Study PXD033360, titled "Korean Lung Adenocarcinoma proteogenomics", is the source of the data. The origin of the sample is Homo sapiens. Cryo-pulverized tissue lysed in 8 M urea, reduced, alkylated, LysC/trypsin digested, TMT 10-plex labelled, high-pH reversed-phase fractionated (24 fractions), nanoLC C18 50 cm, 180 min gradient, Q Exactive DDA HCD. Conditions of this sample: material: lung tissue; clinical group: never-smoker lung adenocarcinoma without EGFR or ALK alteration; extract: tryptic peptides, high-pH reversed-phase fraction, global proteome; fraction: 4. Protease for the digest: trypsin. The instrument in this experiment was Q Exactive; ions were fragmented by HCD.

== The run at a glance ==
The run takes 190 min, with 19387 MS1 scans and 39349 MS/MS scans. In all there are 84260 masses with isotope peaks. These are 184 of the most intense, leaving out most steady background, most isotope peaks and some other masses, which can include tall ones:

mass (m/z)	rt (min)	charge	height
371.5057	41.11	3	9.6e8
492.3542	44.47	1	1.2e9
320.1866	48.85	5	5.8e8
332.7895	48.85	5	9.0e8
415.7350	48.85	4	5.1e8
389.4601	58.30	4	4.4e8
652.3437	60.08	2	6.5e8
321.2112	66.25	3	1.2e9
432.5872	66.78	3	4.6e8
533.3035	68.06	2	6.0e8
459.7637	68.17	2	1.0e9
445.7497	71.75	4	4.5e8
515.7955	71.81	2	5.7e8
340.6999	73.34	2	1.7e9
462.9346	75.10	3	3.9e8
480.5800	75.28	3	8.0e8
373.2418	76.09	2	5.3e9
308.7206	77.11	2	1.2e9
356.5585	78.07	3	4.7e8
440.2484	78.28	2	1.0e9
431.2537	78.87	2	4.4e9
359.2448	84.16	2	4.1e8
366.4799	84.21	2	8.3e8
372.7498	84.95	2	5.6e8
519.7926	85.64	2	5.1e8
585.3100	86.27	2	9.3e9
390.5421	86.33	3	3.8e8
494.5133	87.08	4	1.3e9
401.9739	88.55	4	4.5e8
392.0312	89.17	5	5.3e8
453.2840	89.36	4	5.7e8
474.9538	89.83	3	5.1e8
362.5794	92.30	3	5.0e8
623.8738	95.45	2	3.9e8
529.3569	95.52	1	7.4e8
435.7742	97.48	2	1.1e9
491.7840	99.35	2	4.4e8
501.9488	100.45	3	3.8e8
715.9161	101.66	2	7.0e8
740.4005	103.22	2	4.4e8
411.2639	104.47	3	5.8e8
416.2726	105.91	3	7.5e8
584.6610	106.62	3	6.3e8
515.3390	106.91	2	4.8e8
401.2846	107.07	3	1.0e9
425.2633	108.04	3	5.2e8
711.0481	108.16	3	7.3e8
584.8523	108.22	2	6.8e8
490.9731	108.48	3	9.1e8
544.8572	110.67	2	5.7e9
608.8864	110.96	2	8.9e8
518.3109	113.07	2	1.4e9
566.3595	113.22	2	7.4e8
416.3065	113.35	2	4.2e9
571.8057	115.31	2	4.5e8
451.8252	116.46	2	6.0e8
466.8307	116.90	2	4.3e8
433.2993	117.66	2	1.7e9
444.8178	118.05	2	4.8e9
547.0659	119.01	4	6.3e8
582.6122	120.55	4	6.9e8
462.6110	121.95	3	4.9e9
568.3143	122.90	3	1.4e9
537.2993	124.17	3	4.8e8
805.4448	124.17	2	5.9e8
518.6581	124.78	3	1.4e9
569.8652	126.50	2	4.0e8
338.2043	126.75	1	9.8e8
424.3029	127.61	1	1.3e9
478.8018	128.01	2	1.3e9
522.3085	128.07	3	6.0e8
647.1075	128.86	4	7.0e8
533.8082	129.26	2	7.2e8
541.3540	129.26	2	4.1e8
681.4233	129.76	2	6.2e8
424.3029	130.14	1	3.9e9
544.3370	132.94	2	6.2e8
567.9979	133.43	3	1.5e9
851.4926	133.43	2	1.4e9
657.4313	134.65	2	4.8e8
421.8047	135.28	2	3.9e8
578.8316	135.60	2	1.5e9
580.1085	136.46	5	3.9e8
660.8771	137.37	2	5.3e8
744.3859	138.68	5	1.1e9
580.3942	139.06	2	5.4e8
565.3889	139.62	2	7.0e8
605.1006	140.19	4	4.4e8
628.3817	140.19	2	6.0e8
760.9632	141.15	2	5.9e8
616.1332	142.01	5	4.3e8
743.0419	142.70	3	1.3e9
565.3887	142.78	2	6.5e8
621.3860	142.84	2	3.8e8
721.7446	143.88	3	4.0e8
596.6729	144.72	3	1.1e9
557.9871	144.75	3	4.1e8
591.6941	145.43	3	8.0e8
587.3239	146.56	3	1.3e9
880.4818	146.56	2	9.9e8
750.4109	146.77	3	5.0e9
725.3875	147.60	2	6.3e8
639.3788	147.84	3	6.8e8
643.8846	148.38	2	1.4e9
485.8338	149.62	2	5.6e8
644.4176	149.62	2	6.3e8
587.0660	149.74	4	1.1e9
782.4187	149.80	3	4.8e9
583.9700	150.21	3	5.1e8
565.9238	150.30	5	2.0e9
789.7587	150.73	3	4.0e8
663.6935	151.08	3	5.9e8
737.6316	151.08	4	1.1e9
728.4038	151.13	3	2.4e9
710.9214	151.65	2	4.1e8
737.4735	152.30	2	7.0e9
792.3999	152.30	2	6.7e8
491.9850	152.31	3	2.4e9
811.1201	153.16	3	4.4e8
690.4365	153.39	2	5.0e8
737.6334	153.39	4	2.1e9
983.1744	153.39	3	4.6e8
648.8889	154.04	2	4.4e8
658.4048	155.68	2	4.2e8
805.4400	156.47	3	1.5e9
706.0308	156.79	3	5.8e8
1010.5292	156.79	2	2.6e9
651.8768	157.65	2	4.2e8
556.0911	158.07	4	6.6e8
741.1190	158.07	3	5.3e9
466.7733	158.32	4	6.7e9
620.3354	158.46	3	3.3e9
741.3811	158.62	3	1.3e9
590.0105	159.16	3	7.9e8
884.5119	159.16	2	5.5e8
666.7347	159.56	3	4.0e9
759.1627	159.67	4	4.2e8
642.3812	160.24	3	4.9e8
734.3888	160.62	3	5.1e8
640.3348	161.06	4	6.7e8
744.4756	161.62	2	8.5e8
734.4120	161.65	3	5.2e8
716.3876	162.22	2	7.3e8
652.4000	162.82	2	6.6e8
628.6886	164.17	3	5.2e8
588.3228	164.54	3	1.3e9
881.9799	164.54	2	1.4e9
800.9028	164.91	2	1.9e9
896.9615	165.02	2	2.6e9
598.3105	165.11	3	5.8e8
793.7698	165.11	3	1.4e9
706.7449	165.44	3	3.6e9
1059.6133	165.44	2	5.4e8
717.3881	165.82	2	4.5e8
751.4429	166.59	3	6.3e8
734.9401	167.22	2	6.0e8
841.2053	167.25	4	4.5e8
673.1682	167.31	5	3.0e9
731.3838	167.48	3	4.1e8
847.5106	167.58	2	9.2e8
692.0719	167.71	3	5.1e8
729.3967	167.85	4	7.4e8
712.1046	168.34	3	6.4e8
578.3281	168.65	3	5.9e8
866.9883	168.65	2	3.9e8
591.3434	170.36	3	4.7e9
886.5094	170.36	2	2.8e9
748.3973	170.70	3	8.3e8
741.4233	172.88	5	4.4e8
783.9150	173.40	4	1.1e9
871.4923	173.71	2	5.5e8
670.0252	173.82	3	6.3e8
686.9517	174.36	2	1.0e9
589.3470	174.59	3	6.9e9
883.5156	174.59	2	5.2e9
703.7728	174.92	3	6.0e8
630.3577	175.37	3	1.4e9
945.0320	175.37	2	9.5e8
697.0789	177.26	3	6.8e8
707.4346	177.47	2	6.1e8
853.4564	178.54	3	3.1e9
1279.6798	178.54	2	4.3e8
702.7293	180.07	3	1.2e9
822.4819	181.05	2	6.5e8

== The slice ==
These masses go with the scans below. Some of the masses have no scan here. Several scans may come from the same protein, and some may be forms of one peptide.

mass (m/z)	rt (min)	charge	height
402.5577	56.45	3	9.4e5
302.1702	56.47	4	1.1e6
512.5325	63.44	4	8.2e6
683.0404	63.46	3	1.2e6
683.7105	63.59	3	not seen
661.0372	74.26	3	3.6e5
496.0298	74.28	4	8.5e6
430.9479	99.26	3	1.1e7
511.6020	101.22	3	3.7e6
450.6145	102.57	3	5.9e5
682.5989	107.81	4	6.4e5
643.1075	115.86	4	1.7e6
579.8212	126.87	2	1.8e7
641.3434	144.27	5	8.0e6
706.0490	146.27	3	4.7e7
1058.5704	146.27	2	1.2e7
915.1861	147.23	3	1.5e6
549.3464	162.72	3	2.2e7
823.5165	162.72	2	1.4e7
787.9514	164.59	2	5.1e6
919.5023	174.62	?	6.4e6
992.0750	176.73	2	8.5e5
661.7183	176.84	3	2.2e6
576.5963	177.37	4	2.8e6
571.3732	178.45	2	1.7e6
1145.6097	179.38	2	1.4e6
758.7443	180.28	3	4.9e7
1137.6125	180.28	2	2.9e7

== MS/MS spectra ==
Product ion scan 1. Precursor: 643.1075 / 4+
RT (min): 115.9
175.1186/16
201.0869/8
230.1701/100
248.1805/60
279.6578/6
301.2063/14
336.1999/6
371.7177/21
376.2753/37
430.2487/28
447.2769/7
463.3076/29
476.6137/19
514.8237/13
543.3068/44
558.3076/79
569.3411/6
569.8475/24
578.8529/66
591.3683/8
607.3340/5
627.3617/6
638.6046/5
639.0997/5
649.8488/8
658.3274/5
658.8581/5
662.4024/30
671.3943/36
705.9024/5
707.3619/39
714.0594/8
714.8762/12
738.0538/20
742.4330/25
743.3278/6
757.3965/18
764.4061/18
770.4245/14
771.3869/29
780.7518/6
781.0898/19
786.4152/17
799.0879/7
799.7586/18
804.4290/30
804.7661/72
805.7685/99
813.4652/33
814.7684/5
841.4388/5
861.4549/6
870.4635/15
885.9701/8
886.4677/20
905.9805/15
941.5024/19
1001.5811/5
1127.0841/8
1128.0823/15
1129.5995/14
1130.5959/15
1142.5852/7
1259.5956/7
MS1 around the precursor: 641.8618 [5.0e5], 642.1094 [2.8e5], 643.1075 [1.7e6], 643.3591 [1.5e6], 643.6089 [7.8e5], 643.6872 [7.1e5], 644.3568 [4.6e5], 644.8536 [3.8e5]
Peak identities: 201.0869 (int(AE)), 230.1701 (whole tag), 301.2063 (b1), 376.2753 (y1), 430.2487 (b2), 463.3076 (y2), 476.6137 (y10+++), 514.8237 (y7++), 543.3068 (y12+++), 558.3076 (b3), 569.8475 (y8-H2O++), 578.8529 (y8++), 591.3683 (y3), 627.3617 (y9-H2O++), 638.6046 (precursor-H2O++++), 649.8488 (b10++), 662.4024 (y4), 671.3943 (b4), 705.9024 (y10-NH3++), 707.3619 (b11++), 714.0594 (y17+++), 742.4330 (b5), 770.4245 (y11-NH3++), 771.3869 (b12++), 813.4652 (b6), 870.4635 (y13-NH3++), 905.9805 (y14-NH3++), 941.5024 (y15-NH3++), 1142.5852 (b9)
Assignment: (+229.16)-AEQLAAEAERDQPLRAQSK(+229.16) - 99%

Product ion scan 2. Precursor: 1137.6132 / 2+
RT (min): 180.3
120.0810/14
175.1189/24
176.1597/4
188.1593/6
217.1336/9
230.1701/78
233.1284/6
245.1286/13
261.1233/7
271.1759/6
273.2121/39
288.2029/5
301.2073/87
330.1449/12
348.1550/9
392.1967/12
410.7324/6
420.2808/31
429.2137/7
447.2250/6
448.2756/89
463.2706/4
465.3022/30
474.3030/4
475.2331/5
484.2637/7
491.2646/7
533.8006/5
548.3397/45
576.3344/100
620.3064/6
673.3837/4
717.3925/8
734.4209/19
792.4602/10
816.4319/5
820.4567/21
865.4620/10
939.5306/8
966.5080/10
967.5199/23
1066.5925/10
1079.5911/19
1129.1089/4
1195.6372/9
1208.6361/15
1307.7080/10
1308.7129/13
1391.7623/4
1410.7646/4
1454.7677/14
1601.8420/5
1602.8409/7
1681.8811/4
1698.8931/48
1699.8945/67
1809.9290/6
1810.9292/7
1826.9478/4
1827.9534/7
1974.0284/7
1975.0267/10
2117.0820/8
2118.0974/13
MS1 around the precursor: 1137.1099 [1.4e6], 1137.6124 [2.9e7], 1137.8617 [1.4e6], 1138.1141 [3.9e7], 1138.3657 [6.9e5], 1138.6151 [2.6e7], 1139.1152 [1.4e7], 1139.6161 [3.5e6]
Peak identities: 120.0810 (Imm-F), 175.1189 (y1), 217.1336 (int(PF-CO)), 230.1701 (whole tag), 233.1284 (int(PY-CO)), 245.1286 (int(PF)), 261.1233 (int(PY)), 271.1759 (y2-NH3), 273.2121 (a1), 288.2029 (y2), 301.2073 (b1), 330.1449 (int(PYS-H2O)), 348.1550 (int(PYS)), 392.1967 (int(PFF)), 420.2808 (a2), 447.2250 (int(PYSV)), 448.2756 (b2), 474.3030 (y4), 491.2646 (int(PFFV)), 548.3397 (a3), 576.3344 (b3), 620.3064 (int(PFFVE)), 673.3837 (b4), 717.3925 (y6-NH3), 734.4209 (y6), 792.4602 (a5), 820.4567 (b5), 865.4620 (y7), 939.5306 (a6), 966.5080 (y8), 967.5199 (b6), 1066.5925 (b7), 1079.5911 (y9), 1129.1089 (precursor-NH3++), 1195.6372 (b8), 1208.6361 (y10), 1307.7080 (y11), 1308.7129 (b9), 1391.7623 (b10-H2O), 1454.7677 (y12), 1601.8420 (y13), 1602.8409 (y13 iso1), 1681.8811 (y14-NH3), 1698.8931 (y14), 1699.8945 (y14 iso1), 1809.9290 (y15-NH3), 1810.9292 (y15-NH3 iso1), 1826.9478 (y15), 1827.9534 (y15 iso1), 1974.0284 (y16), 1975.0267 (y16 iso1)
Assignment: (+229.16)-AFQPFFVELTMPYSVIR - 99%

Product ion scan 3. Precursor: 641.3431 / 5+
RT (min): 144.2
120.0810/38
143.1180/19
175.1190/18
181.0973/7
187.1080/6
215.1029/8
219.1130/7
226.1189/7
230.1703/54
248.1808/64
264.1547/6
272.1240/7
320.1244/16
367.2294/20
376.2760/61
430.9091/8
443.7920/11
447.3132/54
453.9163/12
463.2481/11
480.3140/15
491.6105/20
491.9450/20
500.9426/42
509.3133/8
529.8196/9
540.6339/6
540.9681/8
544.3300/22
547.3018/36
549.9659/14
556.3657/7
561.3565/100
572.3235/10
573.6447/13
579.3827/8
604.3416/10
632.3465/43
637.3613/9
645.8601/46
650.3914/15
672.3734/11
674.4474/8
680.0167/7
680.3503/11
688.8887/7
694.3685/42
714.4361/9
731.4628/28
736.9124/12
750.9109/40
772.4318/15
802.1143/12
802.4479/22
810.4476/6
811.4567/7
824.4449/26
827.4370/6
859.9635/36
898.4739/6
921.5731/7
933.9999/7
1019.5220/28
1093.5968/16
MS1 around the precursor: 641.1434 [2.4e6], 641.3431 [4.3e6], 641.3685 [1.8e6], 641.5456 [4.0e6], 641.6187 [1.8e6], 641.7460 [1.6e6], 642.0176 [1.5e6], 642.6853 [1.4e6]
Peak identities: 120.0810 (Imm-F), 230.1703 (whole tag), 272.1240 (int(GDV)), 320.1244 (int(FGD)), 367.2294 (b1), 376.2760 (y1), 447.3132 (y2), 480.3140 (b2), 544.3300 (y3-NH3), 547.3018 (b8++), 561.3565 (y3), 579.3827 (b3), 674.4474 (y4), 714.4361 (y5-NH3), 731.4628 (y5), 1093.5968 (b8)
Assignment: (+229.16)-HLVGGERDPM(+15.99)NLFAFGDVDGVGINAK(+229.16) - 90%

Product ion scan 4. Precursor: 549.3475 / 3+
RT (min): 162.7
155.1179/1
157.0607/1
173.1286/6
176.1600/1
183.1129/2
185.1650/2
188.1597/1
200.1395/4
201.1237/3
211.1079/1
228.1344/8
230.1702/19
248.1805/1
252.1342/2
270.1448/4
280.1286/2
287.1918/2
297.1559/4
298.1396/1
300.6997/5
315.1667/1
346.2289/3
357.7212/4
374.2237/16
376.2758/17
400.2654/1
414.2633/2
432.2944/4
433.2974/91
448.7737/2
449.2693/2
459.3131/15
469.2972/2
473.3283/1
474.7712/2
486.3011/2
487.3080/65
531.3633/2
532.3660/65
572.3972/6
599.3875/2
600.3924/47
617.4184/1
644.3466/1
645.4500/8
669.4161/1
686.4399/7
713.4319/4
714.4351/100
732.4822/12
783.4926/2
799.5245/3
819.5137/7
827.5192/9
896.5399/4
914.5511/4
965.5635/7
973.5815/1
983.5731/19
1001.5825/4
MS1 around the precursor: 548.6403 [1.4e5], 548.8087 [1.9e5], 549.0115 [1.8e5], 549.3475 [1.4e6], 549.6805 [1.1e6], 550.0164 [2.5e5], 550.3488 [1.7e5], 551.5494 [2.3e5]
Peak identities: 173.1286 (int(SI-CO)), 183.1129 (int(SI-H2O)), 200.1395 (int(IN-CO)), 201.1237 (int(SI)), 228.1344 (int(IN)), 230.1702 (whole tag), 287.1918 (b1), 297.1559 (int(NIS-H2O)), 315.1667 (int(NIS)), 346.2289 (a2), 374.2237 (b2), 376.2758 (y1), 433.2974 (y2), 459.3131 (a3), 469.2972 (b3-H2O), 487.3080 (b3), 532.3660 (y3), 572.3972 (a4), 600.3924 (b4), 645.4500 (y4), 686.4399 (a5), 714.4351 (b5), 732.4822 (y5), 799.5245 (a6), 819.5137 (y6), 827.5192 (b6), 896.5399 (b7-H2O), 914.5511 (b7), 983.5731 (b8-H2O), 1001.5825 (b8)
Assignment: (+229.16)-GSIINISSIVGK(+229.16) - 99%

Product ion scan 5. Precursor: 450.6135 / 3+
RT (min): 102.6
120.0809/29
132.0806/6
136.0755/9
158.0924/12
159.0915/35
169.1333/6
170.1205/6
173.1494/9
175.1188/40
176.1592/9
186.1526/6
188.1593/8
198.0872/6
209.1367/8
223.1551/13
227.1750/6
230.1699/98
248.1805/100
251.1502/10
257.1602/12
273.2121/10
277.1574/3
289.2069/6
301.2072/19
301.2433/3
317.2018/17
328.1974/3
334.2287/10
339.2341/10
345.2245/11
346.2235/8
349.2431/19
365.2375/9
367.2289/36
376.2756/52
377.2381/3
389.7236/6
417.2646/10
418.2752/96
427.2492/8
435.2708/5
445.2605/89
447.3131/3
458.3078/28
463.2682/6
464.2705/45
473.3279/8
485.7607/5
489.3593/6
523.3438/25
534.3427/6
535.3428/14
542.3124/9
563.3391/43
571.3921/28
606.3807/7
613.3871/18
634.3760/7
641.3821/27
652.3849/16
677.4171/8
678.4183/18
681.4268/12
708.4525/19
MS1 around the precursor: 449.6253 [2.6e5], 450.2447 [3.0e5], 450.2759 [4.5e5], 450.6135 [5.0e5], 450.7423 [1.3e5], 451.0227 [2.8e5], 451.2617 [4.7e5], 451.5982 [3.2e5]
Peak identities: 158.0924 (y1-NH3), 175.1188 (y1), 230.1699 (whole tag), 257.1602 (y2-NH3), 289.2069 (a1), 317.2018 (b1), 328.1974 (y3-NH3), 345.2245 (y3), 389.7236 (b5++), 417.2646 (a2), 427.2492 (b2-H2O), 435.2708 (int(HILA)), 445.2605 (b2), 458.3078 (y4), 542.3124 (b3), 571.3921 (y5), 613.3871 (a4), 641.3821 (b4), 708.4525 (y6)
Assignment: (+229.16)-SQPVHILAVR via the M+1 peak - 99%

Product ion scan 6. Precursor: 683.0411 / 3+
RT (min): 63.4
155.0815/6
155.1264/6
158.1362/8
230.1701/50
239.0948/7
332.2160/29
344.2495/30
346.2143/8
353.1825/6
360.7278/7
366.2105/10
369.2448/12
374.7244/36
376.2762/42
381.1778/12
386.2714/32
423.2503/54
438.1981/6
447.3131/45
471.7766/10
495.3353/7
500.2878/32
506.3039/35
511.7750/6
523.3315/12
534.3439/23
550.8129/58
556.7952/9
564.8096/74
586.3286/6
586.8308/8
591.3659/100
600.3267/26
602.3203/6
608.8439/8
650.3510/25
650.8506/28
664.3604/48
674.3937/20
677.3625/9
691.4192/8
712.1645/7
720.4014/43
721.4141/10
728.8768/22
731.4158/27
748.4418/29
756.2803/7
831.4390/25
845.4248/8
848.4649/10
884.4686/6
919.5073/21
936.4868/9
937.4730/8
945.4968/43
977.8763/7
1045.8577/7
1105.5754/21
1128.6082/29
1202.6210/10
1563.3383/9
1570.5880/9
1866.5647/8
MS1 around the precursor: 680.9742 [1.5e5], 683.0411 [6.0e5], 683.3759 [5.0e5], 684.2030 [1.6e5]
Peak identities: 155.0815 (int(GP)), 230.1701 (whole tag), 346.2143 (b4++), 366.2105 (b5-NH3++), 374.7244 (b5++), 376.2762 (y1), 381.1778 (int(PPGE)), 386.2714 (b1), 423.2503 (b6++), 447.3131 (y2), 471.7766 (b7++), 495.3353 (a2), 500.2878 (b8++), 506.3039 (b2-NH3), 523.3315 (b2), 534.3439 (y3), 564.8096 (b9++), 591.3659 (y4), 600.3267 (b10++), 664.3604 (b11++), 674.3937 (b4-NH3), 677.3625 (precursor-NH3+++), 691.4192 (b4), 720.4014 (y5), 728.8768 (b12++), 731.4158 (b5-NH3), 748.4418 (b5), 848.4649 (y6), 919.5073 (y7), 1105.5754 (y9), 1128.6082 (b9), 1202.6210 (y10)
Assignment: (+229.16)-RHPAGPPGEAQEGSAK(+229.16) - 99%

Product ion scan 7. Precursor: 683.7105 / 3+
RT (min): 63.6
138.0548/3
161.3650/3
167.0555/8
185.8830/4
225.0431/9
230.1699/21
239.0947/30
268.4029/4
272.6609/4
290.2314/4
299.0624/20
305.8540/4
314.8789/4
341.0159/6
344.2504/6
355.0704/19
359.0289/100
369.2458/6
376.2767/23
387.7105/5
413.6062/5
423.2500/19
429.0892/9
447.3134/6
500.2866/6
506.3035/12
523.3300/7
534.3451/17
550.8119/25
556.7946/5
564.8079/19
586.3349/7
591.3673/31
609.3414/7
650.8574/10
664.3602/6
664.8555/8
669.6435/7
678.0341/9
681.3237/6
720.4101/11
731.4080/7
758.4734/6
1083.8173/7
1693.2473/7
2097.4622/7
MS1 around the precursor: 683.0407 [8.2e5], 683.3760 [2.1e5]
Peak identities: 230.1699 (whole tag), 376.2767 (y1), 423.2500 (b6++), 447.3134 (y2), 500.2866 (b8++), 506.3035 (b2-NH3), 523.3300 (b2), 534.3451 (y3), 564.8079 (b9++), 591.3673 (y4), 664.3602 (b11++), 720.4101 (y5), 731.4080 (b5-NH3)
Assignment: (+229.16)-RHPAGPPGEAQEGSAK(+229.16) via the M+2 peak - 99%

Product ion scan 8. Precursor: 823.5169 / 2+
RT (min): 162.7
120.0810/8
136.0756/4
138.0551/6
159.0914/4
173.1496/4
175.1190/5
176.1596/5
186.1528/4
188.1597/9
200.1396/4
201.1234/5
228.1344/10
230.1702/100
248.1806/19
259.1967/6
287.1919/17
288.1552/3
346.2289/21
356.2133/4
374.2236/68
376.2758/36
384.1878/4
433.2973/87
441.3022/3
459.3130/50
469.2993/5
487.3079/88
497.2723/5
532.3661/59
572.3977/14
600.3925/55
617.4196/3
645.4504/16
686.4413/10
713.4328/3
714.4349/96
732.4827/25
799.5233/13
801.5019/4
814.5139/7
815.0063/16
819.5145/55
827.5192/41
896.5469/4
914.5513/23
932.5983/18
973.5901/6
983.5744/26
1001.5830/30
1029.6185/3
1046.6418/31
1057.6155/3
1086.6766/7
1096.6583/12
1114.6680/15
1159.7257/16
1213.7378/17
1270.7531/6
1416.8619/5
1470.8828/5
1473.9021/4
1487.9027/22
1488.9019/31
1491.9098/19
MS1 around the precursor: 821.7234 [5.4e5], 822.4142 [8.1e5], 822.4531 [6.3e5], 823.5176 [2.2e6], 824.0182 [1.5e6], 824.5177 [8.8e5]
Same neutral mass as scan 4, at another charge and at about the same time. Recurring here: that scan's b7, b8, y1, y2, y3, y4, y5 and y6.
Peak identities: 200.1396 (int(IN-CO)), 201.1234 (int(SI)), 228.1344 (int(IN)), 230.1702 (whole tag), 259.1967 (a1), 287.1919 (b1), 288.1552 (int(ISS)), 346.2289 (a2), 356.2133 (b2-H2O), 374.2236 (b2), 376.2758 (y1), 433.2973 (y2), 459.3130 (a3), 469.2993 (b3-H2O), 487.3079 (b3), 532.3661 (y3), 572.3977 (a4), 600.3925 (b4), 645.4504 (y4), 686.4413 (a5), 714.4349 (b5), 732.4827 (y5), 799.5233 (a6), 801.5019 (y6-H2O), 814.5139 (precursor-H2O++), 815.0063 (precursor-NH3++), 819.5145 (y6), 827.5192 (b6), 896.5469 (b7-H2O), 914.5513 (b7), 932.5983 (y7), 973.5901 (a8), 983.5744 (b8-H2O), 1001.5830 (b8), 1029.6185 (y8-NH3), 1046.6418 (y8), 1086.6766 (a9), 1096.6583 (b9-H2O), 1114.6680 (b9), 1159.7257 (y9), 1213.7378 (b10), 1270.7531 (b11)
Assignment: (+229.16)-GSIINISSIVGK(+229.16) - 99%

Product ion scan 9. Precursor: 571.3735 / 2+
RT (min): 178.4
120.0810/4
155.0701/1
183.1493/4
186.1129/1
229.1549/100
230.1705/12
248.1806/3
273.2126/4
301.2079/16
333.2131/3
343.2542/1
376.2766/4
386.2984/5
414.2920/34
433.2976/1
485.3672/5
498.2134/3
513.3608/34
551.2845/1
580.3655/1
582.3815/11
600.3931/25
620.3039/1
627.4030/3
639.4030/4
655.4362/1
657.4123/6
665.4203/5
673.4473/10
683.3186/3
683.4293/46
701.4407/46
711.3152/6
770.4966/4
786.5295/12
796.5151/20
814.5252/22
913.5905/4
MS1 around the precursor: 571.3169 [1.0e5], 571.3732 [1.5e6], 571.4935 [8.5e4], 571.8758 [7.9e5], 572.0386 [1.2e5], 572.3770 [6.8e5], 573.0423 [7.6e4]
Peak identities: 229.1549 (y2), 230.1705 (whole tag), 273.2126 (a1), 301.2079 (b1), 386.2984 (a2), 414.2920 (b2), 485.3672 (a3), 513.3608 (b3), 582.3815 (b4-H2O), 600.3931 (b4), 673.4473 (a5), 683.4293 (b5-H2O), 701.4407 (b5), 786.5295 (a6), 796.5151 (b6-H2O), 814.5252 (b6), 913.5905 (b7)
Assignment: (+229.16)-ALVSTLVPL - 99%

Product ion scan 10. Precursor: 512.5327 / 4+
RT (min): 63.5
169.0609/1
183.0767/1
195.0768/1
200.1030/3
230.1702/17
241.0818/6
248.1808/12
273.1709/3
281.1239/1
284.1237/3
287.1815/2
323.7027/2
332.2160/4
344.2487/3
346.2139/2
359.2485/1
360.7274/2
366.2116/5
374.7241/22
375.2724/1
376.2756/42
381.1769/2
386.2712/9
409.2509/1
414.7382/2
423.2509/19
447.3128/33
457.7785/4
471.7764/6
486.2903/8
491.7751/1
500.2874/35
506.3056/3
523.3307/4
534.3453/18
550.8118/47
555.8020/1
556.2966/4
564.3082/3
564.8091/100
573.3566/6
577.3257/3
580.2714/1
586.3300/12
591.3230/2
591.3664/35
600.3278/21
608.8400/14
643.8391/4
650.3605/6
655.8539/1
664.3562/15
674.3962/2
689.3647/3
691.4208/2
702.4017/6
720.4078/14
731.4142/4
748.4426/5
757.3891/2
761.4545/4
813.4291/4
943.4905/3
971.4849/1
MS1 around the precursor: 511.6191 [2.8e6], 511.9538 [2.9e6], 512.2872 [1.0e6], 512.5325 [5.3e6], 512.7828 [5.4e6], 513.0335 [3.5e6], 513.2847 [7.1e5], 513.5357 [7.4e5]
Same neutral mass as scan 6, at another charge and at about the same time. Recurring here: that scan's b9++, b10++, b11++, y1, y2, y3, y4 and y5.
Peak identities: 200.1030 (int(AQ)), 230.1702 (whole tag), 284.1237 (int(PGE)), 287.1815 (y4-H2O++), 346.2139 (b4++), 359.2485 (y1-NH3), 366.2116 (b5-NH3++), 374.7241 (b5++), 376.2756 (y1), 381.1769 (int(PPGE)), 386.2712 (b1), 414.7382 (b6-NH3++), 423.2509 (b6++), 447.3128 (y2), 471.7764 (b7++), 491.7751 (b8-NH3++), 500.2874 (b8++), 506.3056 (b2-NH3), 523.3307 (b2), 534.3453 (y3), 555.8020 (b9-H2O++), 556.2966 (b9-NH3++), 564.8091 (b9++), 573.3566 (y4-H2O), 580.2714 (int(PPGEAQ)), 591.3230 (b10-H2O++), 591.3664 (y4), 600.3278 (b10++), 664.3562 (b11++), 674.3962 (b4-NH3), 691.4208 (b4), 702.4017 (y5-H2O), 720.4078 (y5), 731.4142 (b5-NH3), 748.4426 (b5), 757.3891 (b13++)
Assignment: (+229.16)-RHPAGPPGEAQEGSAK(+229.16) - 99%

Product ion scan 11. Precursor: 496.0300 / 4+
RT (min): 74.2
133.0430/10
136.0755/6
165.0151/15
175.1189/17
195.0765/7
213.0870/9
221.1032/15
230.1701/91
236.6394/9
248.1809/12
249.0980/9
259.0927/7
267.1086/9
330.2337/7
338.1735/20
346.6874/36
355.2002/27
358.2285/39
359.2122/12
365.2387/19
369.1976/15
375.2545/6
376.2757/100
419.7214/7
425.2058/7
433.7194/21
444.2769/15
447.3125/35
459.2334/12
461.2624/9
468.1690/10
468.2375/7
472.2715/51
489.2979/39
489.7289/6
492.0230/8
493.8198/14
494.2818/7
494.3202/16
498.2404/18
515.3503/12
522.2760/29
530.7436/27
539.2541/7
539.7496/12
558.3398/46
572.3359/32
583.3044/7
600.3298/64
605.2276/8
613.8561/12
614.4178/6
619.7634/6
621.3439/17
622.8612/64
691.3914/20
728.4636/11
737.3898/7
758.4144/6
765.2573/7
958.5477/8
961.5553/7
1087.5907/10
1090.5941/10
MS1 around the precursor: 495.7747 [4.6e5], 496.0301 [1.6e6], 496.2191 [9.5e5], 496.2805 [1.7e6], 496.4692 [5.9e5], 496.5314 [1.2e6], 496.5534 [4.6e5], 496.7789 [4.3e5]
Peak identities: 230.1701 (whole tag), 249.0980 (int(HE-H2O)), 259.0927 (int(EE)), 267.1086 (int(HE)), 330.2337 (a1), 358.2285 (b1), 369.1976 (b4++), 376.2757 (y1), 425.2058 (b5-NH3++), 433.7194 (b5++), 444.2769 (a2), 461.2624 (y9+++), 472.2715 (b2), 489.7289 (b6-NH3++), 493.8198 (y6++), 494.3202 (y6++ iso1), 498.2404 (b6++), 515.3503 (y2-NH3), 558.3398 (y7++), 572.3359 (a3), 583.3044 (b3-NH3), 600.3298 (b3), 613.8561 (y8-H2O++), 614.4178 (y3-NH3), 622.8612 (y8++), 691.3914 (y9++), 728.4636 (y4-NH3), 737.3898 (b4)
Assignment: (+229.16)-QNQHEELQNVRK(+229.16) - 99%

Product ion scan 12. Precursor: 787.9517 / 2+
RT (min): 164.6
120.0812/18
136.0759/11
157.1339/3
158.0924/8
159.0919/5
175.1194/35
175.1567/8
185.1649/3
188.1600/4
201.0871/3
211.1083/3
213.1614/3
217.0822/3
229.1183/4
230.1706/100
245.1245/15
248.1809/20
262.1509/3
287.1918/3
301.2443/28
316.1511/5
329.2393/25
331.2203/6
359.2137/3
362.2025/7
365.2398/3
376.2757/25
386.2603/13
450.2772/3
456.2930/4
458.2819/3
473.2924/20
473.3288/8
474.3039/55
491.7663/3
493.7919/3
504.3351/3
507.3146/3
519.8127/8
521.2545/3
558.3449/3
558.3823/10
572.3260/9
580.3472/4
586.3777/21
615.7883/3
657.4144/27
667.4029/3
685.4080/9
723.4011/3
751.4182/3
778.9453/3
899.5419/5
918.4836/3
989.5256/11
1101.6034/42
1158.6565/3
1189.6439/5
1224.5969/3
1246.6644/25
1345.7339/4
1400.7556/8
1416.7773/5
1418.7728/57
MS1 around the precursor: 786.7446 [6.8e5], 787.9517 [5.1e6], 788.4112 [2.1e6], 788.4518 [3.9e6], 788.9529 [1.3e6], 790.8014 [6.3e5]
Peak identities: 158.0924 (y1-NH3), 175.1194 (y1), 185.1649 (int(LV-CO)), 201.0871 (int(AE)), 213.1614 (int(LV)), 229.1183 (int(DL)), 230.1706 (whole tag), 245.1245 (y2-NH3), 262.1509 (y2), 301.2443 (a1), 316.1511 (int(LSD)), 329.2393 (b1), 386.2603 (b2), 456.2930 (y4-H2O), 473.2924 (b3), 474.3039 (y4), 558.3823 (a4), 586.3777 (b4), 657.4144 (b5), 778.9453 (precursor-H2O++), 899.5419 (b7), 918.4836 (y8), 989.5256 (y9), 1101.6034 (b9), 1189.6439 (y11), 1246.6644 (y12)
Assignment: (+229.16)-VGSIAELSDLVSR - 99%

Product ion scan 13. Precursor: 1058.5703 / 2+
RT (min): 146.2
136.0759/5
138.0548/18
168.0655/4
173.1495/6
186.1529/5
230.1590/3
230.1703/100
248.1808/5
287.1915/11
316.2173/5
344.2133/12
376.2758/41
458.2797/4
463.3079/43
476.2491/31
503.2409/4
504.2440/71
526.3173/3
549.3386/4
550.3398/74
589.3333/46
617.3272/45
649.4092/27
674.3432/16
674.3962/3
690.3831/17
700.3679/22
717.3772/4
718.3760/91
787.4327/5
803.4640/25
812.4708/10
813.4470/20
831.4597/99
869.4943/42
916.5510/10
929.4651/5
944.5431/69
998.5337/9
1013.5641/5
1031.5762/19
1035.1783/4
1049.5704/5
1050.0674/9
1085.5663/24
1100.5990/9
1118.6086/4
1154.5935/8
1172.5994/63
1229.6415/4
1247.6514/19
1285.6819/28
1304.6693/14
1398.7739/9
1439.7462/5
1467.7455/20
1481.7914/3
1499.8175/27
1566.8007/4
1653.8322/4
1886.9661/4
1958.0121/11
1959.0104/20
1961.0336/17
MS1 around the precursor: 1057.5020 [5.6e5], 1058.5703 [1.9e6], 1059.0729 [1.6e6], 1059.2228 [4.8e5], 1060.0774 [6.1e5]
Peak identities: 136.0759 (Imm-Y), 230.1703 (whole tag), 287.1915 (b1), 316.2173 (a2), 344.2133 (b2), 376.2758 (y1), 463.3079 (y2), 476.2491 (a3), 504.2440 (b3), 550.3398 (y3), 589.3333 (a4), 617.3272 (b4), 649.4092 (y4), 690.3831 (a5), 700.3679 (b5-H2O), 718.3760 (b5), 803.4640 (a6), 812.4708 (y5), 813.4470 (b6-H2O), 831.4597 (b6), 869.4943 (y6), 916.5510 (a7), 944.5431 (b7), 998.5337 (y7), 1013.5641 (b8-H2O), 1031.5762 (b8), 1049.5704 (precursor-H2O++), 1050.0674 (precursor-NH3++), 1085.5663 (y8), 1100.5990 (b9-H2O), 1118.6086 (b9), 1154.5935 (y9-H2O), 1172.5994 (y9), 1229.6415 (b10-H2O), 1247.6514 (b10), 1285.6819 (y10), 1304.6693 (b11), 1398.7739 (y11), 1439.7462 (a12), 1467.7455 (b12), 1499.8175 (y12), 1566.8007 (b13), 1653.8322 (b14)
Assignment: (+229.16)-GGC(+57.02)ITLISSEGYVSSK(+229.16) - 99%

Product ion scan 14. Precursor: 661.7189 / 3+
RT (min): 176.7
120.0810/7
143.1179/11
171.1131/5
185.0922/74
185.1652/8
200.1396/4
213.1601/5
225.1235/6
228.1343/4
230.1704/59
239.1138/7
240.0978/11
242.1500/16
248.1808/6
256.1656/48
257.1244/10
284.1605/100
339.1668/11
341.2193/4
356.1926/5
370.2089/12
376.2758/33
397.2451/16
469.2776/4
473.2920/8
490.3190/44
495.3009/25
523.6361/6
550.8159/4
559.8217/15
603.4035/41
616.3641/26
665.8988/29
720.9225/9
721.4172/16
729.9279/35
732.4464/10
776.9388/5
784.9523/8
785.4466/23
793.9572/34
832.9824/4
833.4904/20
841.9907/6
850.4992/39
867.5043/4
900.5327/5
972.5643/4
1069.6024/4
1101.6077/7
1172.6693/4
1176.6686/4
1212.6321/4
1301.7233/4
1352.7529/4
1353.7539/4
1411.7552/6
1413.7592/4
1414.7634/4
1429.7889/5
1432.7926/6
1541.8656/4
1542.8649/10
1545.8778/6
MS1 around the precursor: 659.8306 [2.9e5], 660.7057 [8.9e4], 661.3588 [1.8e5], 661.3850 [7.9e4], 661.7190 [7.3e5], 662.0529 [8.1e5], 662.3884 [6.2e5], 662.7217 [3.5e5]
Peak identities: 143.1179 (int(AV-CO)), 171.1131 (int(AV)), 185.0922 (b2), 185.1652 (int(VL-CO)), 200.1396 (int(QV-CO)), 213.1601 (int(VL)), 228.1343 (int(QV)), 230.1704 (whole tag), 242.1500 (int(LQ)), 256.1656 (a3), 257.1244 (int(QQ)), 284.1605 (b3), 341.2193 (int(VLQ)), 356.1926 (int(QQV)), 370.2089 (int(LQQ)), 376.2758 (y1), 397.2451 (b4), 469.2776 (int(VLQQ)), 473.2920 (y2-NH3), 490.3190 (y2), 495.3009 (y6++), 550.8159 (y7-H2O++), 559.8217 (y7++), 603.4035 (y3), 616.3641 (y8++), 665.8988 (y9++), 720.9225 (y10-H2O++), 721.4172 (y10-NH3++), 729.9279 (y10++), 732.4464 (y4), 784.9523 (y11-H2O++), 785.4466 (y11-NH3++), 793.9572 (y11++), 833.4904 (y5), 841.9907 (y12-NH3++), 850.4992 (y12++), 972.5643 (y6-NH3), 1101.6077 (y7-NH3)
Assignment: (+42.01)-AAVLQQVLERTELNK(+229.16) - 99%

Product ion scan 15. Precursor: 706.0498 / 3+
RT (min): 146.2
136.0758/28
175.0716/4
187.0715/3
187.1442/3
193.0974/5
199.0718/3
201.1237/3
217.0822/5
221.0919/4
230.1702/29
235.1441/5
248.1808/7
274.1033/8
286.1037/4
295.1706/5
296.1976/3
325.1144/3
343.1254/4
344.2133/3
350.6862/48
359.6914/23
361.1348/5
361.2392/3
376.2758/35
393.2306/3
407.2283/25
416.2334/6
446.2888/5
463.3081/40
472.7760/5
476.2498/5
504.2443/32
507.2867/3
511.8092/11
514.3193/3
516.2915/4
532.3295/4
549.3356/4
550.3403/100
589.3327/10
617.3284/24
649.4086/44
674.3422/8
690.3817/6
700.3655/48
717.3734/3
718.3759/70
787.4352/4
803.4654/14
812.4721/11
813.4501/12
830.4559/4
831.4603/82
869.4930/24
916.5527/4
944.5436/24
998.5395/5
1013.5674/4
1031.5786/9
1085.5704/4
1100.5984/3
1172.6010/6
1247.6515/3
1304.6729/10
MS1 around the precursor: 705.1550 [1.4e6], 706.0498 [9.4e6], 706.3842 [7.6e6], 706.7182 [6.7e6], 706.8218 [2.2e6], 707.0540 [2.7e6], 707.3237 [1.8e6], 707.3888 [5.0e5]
The same neutral mass as scan 13, in a different charge state and at about the same time. The peaks in common include that scan's y2, y3, y4, y5, y6, y7, y8 and y9.
Peak identities: 136.0758 (Imm-Y), 175.0716 (int(SS)), 187.0715 (int(EG)), 193.0974 (int(GY-CO)), 199.0718 (int(SE-H2O)), 201.1237 (int(IS)), 217.0822 (int(SE)), 221.0919 (int(GY)), 230.1702 (whole tag), 274.1033 (int(SEG)), 344.2133 (b2), 361.1348 (int(SSEG)), 376.2758 (y1), 463.3081 (y2), 476.2498 (a3), 504.2443 (b3), 532.3295 (y3-H2O), 550.3403 (y3), 589.3327 (a4), 617.3284 (b4), 649.4086 (y4), 690.3817 (a5), 718.3759 (b5), 803.4654 (a6), 812.4721 (y5), 813.4501 (b6-H2O), 831.4603 (b6), 869.4930 (y6), 916.5527 (a7), 944.5436 (b7), 998.5395 (y7), 1013.5674 (b8-H2O), 1031.5786 (b8), 1085.5704 (y8), 1100.5984 (b9-H2O), 1172.6010 (y9), 1247.6515 (b10), 1304.6729 (b11)
Assignment: (+229.16)-GGC(+57.02)ITLISSEGYVSSK(+229.16) - 99%

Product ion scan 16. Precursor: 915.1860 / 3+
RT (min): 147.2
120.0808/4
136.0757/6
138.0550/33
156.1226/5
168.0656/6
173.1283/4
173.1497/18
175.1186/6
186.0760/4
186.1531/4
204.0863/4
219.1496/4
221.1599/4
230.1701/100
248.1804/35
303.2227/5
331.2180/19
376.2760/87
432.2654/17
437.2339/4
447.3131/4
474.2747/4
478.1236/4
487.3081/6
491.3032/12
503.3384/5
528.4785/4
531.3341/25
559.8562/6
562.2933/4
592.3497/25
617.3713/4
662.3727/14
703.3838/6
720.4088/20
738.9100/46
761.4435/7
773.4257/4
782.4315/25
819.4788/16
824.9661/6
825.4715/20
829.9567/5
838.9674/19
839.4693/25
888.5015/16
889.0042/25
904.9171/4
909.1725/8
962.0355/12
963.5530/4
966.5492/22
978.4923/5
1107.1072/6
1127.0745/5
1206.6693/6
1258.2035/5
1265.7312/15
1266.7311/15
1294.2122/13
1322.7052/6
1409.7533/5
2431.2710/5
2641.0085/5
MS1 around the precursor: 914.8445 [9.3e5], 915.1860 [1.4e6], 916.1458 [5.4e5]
Peak identities: 120.0808 (Imm-F), 230.1701 (whole tag), 303.2227 (a1), 331.2180 (b1), 376.2760 (y1), 432.2654 (b2), 474.2747 (y2-NH3), 491.3032 (y2), 503.3384 (a3), 531.3341 (b3), 559.8562 (b6++), 592.3497 (y3), 662.3727 (b4), 703.3838 (y4-NH3), 720.4088 (y4), 738.9100 (b9++), 761.4435 (b5), 773.4257 (b10-H2O++), 782.4315 (b10++), 819.4788 (y5), 829.9567 (b11-H2O++), 838.9674 (b11++), 839.4693 (b11++ iso1), 888.5015 (b12++), 889.0042 (b12++ iso1), 962.0355 (b13++), 966.5492 (y6), 1265.7312 (y9), 1266.7311 (y9 iso1)
Assignment: (+229.16)-TTVMVK(+229.16)NEDSLVFVQTDK(+229.16) via the M+2 peak - 99%

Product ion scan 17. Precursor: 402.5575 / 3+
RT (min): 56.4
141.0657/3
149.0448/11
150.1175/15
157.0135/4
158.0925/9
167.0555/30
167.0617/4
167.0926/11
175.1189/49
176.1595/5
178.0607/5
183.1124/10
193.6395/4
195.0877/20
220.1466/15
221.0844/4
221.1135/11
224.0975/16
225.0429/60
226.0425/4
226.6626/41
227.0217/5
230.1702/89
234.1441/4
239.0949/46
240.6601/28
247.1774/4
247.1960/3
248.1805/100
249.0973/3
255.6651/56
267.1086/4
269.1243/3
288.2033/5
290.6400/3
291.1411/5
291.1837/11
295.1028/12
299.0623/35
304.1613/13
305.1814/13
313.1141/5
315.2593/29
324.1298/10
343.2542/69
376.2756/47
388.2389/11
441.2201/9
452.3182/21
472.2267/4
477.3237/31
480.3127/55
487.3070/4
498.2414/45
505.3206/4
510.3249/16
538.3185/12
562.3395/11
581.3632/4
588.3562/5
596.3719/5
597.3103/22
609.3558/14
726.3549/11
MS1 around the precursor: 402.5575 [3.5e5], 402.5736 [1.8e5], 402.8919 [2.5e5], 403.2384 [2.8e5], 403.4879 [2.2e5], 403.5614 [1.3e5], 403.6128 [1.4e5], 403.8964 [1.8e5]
Peak identities: 158.0925 (y1-NH3), 175.1189 (y1), 221.1135 (y3++), 230.1702 (whole tag), 240.6601 (b2++), 304.1613 (y2), 305.1814 (b3++), 315.2593 (a1), 324.1298 (int(GHE)), 343.2542 (b1), 441.2201 (y3), 452.3182 (a2), 480.3127 (b2), 498.2414 (y4), 581.3632 (a3), 597.3103 (y5), 609.3558 (b3), 726.3549 (y6)
Assignment: (+229.16)-LHEVGHER - 99%

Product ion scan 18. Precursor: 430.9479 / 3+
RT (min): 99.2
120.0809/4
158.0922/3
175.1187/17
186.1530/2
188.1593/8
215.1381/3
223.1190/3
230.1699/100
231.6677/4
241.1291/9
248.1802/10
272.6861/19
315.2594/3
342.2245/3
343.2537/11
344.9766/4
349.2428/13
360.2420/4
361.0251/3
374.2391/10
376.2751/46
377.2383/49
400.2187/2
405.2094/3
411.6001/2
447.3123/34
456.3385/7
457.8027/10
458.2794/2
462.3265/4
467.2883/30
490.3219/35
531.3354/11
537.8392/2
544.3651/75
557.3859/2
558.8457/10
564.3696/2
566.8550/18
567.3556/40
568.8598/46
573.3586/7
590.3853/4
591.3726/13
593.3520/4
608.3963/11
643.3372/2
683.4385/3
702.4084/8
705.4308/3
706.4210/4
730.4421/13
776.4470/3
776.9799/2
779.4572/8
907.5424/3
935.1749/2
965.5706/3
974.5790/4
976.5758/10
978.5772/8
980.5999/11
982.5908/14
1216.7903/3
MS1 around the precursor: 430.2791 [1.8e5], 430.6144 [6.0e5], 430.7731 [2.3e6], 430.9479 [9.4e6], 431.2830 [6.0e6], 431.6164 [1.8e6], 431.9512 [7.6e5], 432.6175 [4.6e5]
Peak identities: 120.0809 (Imm-F), 215.1381 (int(IT)), 230.1699 (whole tag), 272.6861 (y3++), 342.2245 (y4-NH3++), 349.2428 (a1), 374.2391 (b4++), 376.2751 (y1), 377.2383 (b1), 447.3123 (y2), 457.8027 (y6++), 458.2794 (b6++), 462.3265 (a2), 490.3219 (b2), 544.3651 (y3), 573.3586 (b3-H2O), 591.3726 (b3), 683.4385 (y4-NH3), 730.4421 (b4-NH3)
Assignment: (+229.16)-FITRPAK(+229.16) - 99%

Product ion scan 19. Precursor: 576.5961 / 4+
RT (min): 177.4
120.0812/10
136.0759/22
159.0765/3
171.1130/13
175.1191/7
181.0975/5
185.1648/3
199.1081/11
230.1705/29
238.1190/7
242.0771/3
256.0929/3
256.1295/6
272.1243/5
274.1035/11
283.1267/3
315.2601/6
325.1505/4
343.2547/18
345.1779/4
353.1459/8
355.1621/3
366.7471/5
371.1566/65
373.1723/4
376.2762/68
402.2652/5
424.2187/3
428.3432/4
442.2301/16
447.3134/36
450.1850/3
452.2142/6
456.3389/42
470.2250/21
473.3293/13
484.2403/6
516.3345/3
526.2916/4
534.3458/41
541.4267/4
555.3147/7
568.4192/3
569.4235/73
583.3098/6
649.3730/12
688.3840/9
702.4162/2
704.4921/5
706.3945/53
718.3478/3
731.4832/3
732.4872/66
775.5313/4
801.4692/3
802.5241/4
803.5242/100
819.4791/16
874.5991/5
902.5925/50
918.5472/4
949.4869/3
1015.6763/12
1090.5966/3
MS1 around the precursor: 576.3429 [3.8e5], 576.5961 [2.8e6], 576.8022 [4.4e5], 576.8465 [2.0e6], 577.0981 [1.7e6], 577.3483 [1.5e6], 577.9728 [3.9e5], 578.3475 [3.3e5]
Peak identities: 136.0759 (Imm-Y), 159.0765 (int(TG)), 171.1130 (int(AV)), 181.0975 (int(PT-H2O)), 199.1081 (int(PT)), 230.1705 (whole tag), 238.1190 (int(PTG-H2O)), 256.0929 (int(TGD-H2O)), 256.1295 (int(PTG)), 272.1243 (int(GDV)), 274.1035 (int(TGD)), 315.2601 (a1), 343.2547 (b1), 371.1566 (int(PTGD)), 373.1723 (int(TGDV)), 376.2762 (y1), 428.3432 (a2), 447.3134 (y2), 456.3389 (b2), 470.2250 (int(PTGDV)), 516.3345 (y3-H2O), 534.3458 (y3), 541.4267 (a3), 569.4235 (b3), 583.3098 (int(PTGDVI)), 649.3730 (y4), 688.3840 (y5-H2O), 704.4921 (a4), 706.3945 (y5), 732.4872 (b4), 775.5313 (a5), 801.4692 (y6-H2O), 803.5242 (b5), 819.4791 (y6), 874.5991 (a6), 902.5925 (b6), 918.5472 (y7), 1015.6763 (b7), 1090.5966 (y9)
Assignment: (+229.16)-LLIYAVLPTGDVIGDSAK(+229.16) - 99%

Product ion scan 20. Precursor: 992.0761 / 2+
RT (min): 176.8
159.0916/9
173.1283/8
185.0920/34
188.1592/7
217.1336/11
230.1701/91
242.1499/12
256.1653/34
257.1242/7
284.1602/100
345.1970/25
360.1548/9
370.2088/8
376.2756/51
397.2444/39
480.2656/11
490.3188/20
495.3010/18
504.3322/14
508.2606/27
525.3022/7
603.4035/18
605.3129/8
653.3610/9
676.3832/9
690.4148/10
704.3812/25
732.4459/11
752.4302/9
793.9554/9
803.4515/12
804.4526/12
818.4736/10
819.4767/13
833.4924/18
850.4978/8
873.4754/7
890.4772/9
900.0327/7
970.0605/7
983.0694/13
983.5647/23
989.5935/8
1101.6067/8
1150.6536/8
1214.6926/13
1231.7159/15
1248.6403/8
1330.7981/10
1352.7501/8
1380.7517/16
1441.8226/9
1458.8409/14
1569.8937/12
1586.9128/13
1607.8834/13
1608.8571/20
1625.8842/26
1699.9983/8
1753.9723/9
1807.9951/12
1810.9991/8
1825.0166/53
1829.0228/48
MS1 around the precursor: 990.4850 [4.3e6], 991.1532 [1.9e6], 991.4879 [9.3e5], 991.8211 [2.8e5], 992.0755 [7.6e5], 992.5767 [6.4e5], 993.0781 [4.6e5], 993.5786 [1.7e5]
The same neutral mass as scan 14, in a different charge state and at about the same time. Recurring here: scan 14's b4, y1, y2, y3, y4, y5, y11++ and y12++.
Peak identities: 185.0920 (b2), 230.1701 (whole tag), 242.1499 (int(LQ)), 256.1653 (a3), 257.1242 (int(QQ)), 284.1602 (b3), 370.2088 (int(LQQ)), 376.2756 (y1), 397.2444 (b4), 490.3188 (y2), 525.3022 (b5), 603.4035 (y3), 653.3610 (b6), 732.4459 (y4), 752.4302 (b7), 793.9554 (y11++), 833.4924 (y5), 850.4978 (y12++), 900.0327 (y13++), 983.0694 (precursor-H2O++), 983.5647 (precursor-NH3++), 989.5935 (y6), 1101.6067 (y7-NH3), 1150.6536 (b10), 1214.6926 (y8-NH3), 1231.7159 (y8), 1330.7981 (y9), 1352.7501 (a12), 1380.7517 (b12), 1441.8226 (y10-NH3), 1458.8409 (y10), 1586.9128 (y11), 1607.8834 (b14), 1699.9983 (y12)
Assignment: (+42.01)-AAVLQQVLERTELNK(+229.16) - 99%

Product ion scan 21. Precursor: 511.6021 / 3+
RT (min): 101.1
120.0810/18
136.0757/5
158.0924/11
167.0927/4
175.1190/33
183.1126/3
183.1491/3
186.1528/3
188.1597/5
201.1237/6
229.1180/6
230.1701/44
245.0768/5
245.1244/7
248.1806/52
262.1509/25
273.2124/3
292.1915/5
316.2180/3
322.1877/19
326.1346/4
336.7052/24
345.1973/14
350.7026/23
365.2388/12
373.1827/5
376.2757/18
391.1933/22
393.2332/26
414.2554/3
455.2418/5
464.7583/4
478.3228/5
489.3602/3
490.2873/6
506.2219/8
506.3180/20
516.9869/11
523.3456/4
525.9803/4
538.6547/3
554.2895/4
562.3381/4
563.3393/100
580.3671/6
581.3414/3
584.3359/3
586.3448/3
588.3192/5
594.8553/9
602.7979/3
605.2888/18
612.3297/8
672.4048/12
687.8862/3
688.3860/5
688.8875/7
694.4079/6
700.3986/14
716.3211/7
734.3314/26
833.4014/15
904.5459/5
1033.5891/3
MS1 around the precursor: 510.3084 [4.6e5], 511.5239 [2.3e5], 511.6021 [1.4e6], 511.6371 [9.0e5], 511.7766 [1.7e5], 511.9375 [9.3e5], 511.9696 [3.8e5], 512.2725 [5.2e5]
Peak identities: 136.0757 (Imm-Y), 158.0924 (y1-NH3), 175.1190 (y1), 201.1237 (int(VE-CO)), 229.1180 (int(VE)), 230.1701 (whole tag), 245.0768 (int(DE)), 245.1244 (y2-NH3), 262.1509 (y2), 350.7026 (b4++), 365.2388 (a1), 373.1827 (y3-H2O), 391.1933 (y3), 393.2332 (b1), 464.7583 (b6++), 478.3228 (a2), 506.2219 (y4), 506.3180 (b2), 563.3393 (b3), 605.2888 (y5), 672.4048 (a4), 700.3986 (b4), 716.3211 (y6-H2O), 734.3314 (y6), 833.4014 (y7)
Assignment: (+229.16)-YLGHVEVDESR - 99%

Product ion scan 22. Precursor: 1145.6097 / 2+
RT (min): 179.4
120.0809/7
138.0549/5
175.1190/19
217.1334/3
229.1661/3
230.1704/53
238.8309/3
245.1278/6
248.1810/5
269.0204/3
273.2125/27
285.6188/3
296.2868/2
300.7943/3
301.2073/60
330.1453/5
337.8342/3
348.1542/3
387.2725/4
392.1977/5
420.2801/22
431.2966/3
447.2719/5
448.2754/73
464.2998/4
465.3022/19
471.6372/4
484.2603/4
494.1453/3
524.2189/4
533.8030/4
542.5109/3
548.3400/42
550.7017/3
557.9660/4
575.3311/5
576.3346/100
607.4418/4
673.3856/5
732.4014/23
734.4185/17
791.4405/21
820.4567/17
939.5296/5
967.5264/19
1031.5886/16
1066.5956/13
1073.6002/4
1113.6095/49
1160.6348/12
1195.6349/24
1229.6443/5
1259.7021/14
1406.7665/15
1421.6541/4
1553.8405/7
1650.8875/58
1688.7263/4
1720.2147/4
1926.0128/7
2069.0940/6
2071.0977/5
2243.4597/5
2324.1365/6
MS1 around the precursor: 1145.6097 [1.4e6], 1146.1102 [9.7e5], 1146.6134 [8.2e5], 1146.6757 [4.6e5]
Against scan 2, this peptide measures about 15.99 Da heavier. The peaks in common include that scan's b3, b4, b5, b6, b7, b8, y1 and y6.
Peak identities: 120.0809 (Imm-F), 175.1190 (y1), 217.1334 (int(PF-CO)), 230.1704 (whole tag), 245.1278 (int(PF)), 273.2125 (a1), 301.2073 (b1), 330.1453 (int(PYS-H2O)), 348.1542 (int(PYS)), 387.2725 (y3), 392.1977 (int(PFF)), 420.2801 (a2), 448.2754 (b2), 548.3400 (a3), 576.3346 (b3), 673.3856 (b4), 734.4185 (y6), 820.4567 (b5), 939.5296 (a6), 967.5264 (b6), 1031.5886 (y9-CH4SO), 1066.5956 (b7), 1113.6095 (precursor-CH4SO++), 1160.6348 (y10-CH4SO), 1195.6349 (b8), 1259.7021 (y11-CH4SO), 1406.7665 (y12-CH4SO), 1553.8405 (y13-CH4SO), 1650.8875 (y14-CH4SO), 1926.0128 (y16-CH4SO)
Assignment: (+229.16)-AFQPFFVELTM(+15.99)PYSVIR - 99%

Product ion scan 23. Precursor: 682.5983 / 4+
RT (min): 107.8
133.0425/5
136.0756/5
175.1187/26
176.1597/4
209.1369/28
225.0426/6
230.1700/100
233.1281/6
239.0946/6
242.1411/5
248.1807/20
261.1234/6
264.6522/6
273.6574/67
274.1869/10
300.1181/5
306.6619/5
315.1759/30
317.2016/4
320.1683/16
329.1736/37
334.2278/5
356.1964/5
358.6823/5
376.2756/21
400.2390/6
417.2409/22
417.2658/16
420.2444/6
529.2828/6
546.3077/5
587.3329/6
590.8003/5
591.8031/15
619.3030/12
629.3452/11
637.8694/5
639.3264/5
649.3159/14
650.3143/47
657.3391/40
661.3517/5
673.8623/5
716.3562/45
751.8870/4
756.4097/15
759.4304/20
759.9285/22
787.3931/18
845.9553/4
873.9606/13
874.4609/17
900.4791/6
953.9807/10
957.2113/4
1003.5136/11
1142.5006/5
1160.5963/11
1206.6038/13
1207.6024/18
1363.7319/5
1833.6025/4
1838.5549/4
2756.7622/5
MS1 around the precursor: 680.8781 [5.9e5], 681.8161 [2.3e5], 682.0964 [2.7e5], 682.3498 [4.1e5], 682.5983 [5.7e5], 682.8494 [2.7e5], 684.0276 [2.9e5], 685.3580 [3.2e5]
Peak identities: 133.0425 (Imm-C(cam)), 136.0756 (Imm-Y), 175.1187 (y1), 230.1700 (whole tag), 300.1181 (int(PSD)), 317.2016 (b1), 358.6823 (y6++), 400.2390 (b2-CH4SO), 417.2409 (y3), 529.2828 (b3-CH4SO), 587.3329 (int(GGDK(+229.16))), 619.3030 (y5), 657.3391 (b4-CH4SO), 716.3562 (y6), 756.4097 (b5-CH4SO), 759.4304 (y11++), 759.9285 (y11++ iso1), 787.3931 (y7), 873.9606 (y14++), 874.4609 (y14++ iso1), 900.4791 (y8), 953.9807 (y15++), 1003.5136 (y16++), 1160.5963 (y10)
Assignment: (+229.16)-SM(+15.99)EQVC(+57.02)GGDK(+229.16)PYIAPSDLER via the M+1 peak - 90%

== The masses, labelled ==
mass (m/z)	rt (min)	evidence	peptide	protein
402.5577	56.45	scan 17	(+229.16)-LHEVGHER	PPFIA1
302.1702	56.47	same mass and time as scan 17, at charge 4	(+229.16)-LHEVGHER	PPFIA1
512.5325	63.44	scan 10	(+229.16)-RHPAGPPGEAQEGSAK(+229.16)	LLGL2
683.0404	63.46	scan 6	(+229.16)-RHPAGPPGEAQEGSAK(+229.16)	LLGL2
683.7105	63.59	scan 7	(+229.16)-RHPAGPPGEAQEGSAK(+229.16) via the M+2 peak	LLGL2
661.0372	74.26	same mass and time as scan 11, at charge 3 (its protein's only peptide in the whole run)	(+229.16)-QNQHEELQNVRK(+229.16)	ATL2 (rests on one peptide)
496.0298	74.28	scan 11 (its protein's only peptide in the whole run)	(+229.16)-QNQHEELQNVRK(+229.16)	ATL2 (rests on one peptide)
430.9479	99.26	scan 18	(+229.16)-FITRPAK(+229.16)	WDR18
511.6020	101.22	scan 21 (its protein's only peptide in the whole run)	(+229.16)-YLGHVEVDESR	NUMB (rests on one peptide)
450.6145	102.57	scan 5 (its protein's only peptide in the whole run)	(+229.16)-SQPVHILAVR via the M+1 peak	GRB10 (rests on one peptide)
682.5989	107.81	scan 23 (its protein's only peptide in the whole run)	(+229.16)-SM(+15.99)EQVC(+57.02)GGDK(+229.16)PYIAPSDLER via the M+1 peak	ATL2 (rests on one peptide)
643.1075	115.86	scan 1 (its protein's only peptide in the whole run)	(+229.16)-AEQLAAEAERDQPLRAQSK(+229.16)	XAB2 (rests on one peptide)
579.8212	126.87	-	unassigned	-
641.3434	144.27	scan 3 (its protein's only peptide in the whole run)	(+229.16)-HLVGGERDPM(+15.99)NLFAFGDVDGVGINAK(+229.16)	NHLRC2 (rests on one peptide)
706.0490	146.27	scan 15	(+229.16)-GGC(+57.02)ITLISSEGYVSSK(+229.16)	PIGR
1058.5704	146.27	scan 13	(+229.16)-GGC(+57.02)ITLISSEGYVSSK(+229.16)	PIGR
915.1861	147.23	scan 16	(+229.16)-TTVMVK(+229.16)NEDSLVFVQTDK(+229.16) via the M+2 peak	A2M
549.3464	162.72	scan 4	(+229.16)-GSIINISSIVGK(+229.16)	HSD17B8
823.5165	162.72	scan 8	(+229.16)-GSIINISSIVGK(+229.16)	HSD17B8
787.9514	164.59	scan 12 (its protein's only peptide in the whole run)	(+229.16)-VGSIAELSDLVSR	ABTB3 (rests on one peptide)
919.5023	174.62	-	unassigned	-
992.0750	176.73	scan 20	(+42.01)-AAVLQQVLERTELNK(+229.16)	TPR
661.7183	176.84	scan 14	(+42.01)-AAVLQQVLERTELNK(+229.16)	TPR
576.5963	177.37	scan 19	(+229.16)-LLIYAVLPTGDVIGDSAK(+229.16)	A2M
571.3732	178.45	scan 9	(+229.16)-ALVSTLVPL	PIGR
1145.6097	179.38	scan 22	(+229.16)-AFQPFFVELTM(+15.99)PYSVIR	A2M (or a close relative)
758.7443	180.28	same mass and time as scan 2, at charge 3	(+229.16)-AFQPFFVELTMPYSVIR	A2M (or a close relative)
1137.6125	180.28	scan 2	(+229.16)-AFQPFFVELTMPYSVIR	A2M (or a close relative)

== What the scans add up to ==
- Scans 2, 16, 19 and 22: 3 peptides of Alpha-2-macroglobulin (A2M, P01023). These scans cover residues 118-135, 540-557 and 788-804 of its 1474 residues. 1 of the peptides could also come from a close relative.
- Scans 9, 13 and 15: 2 peptides of Polymeric immunoglobulin receptor (PIGR, P01833). These scans cover residues 62-77 and 639-647 of its 764 residues.
- Scans 11 and 23: 2 peptides of Atlastin-2 (ATL2, Q8NHH9). These scans cover residues 271-282 and 397-416 of its 583 residues.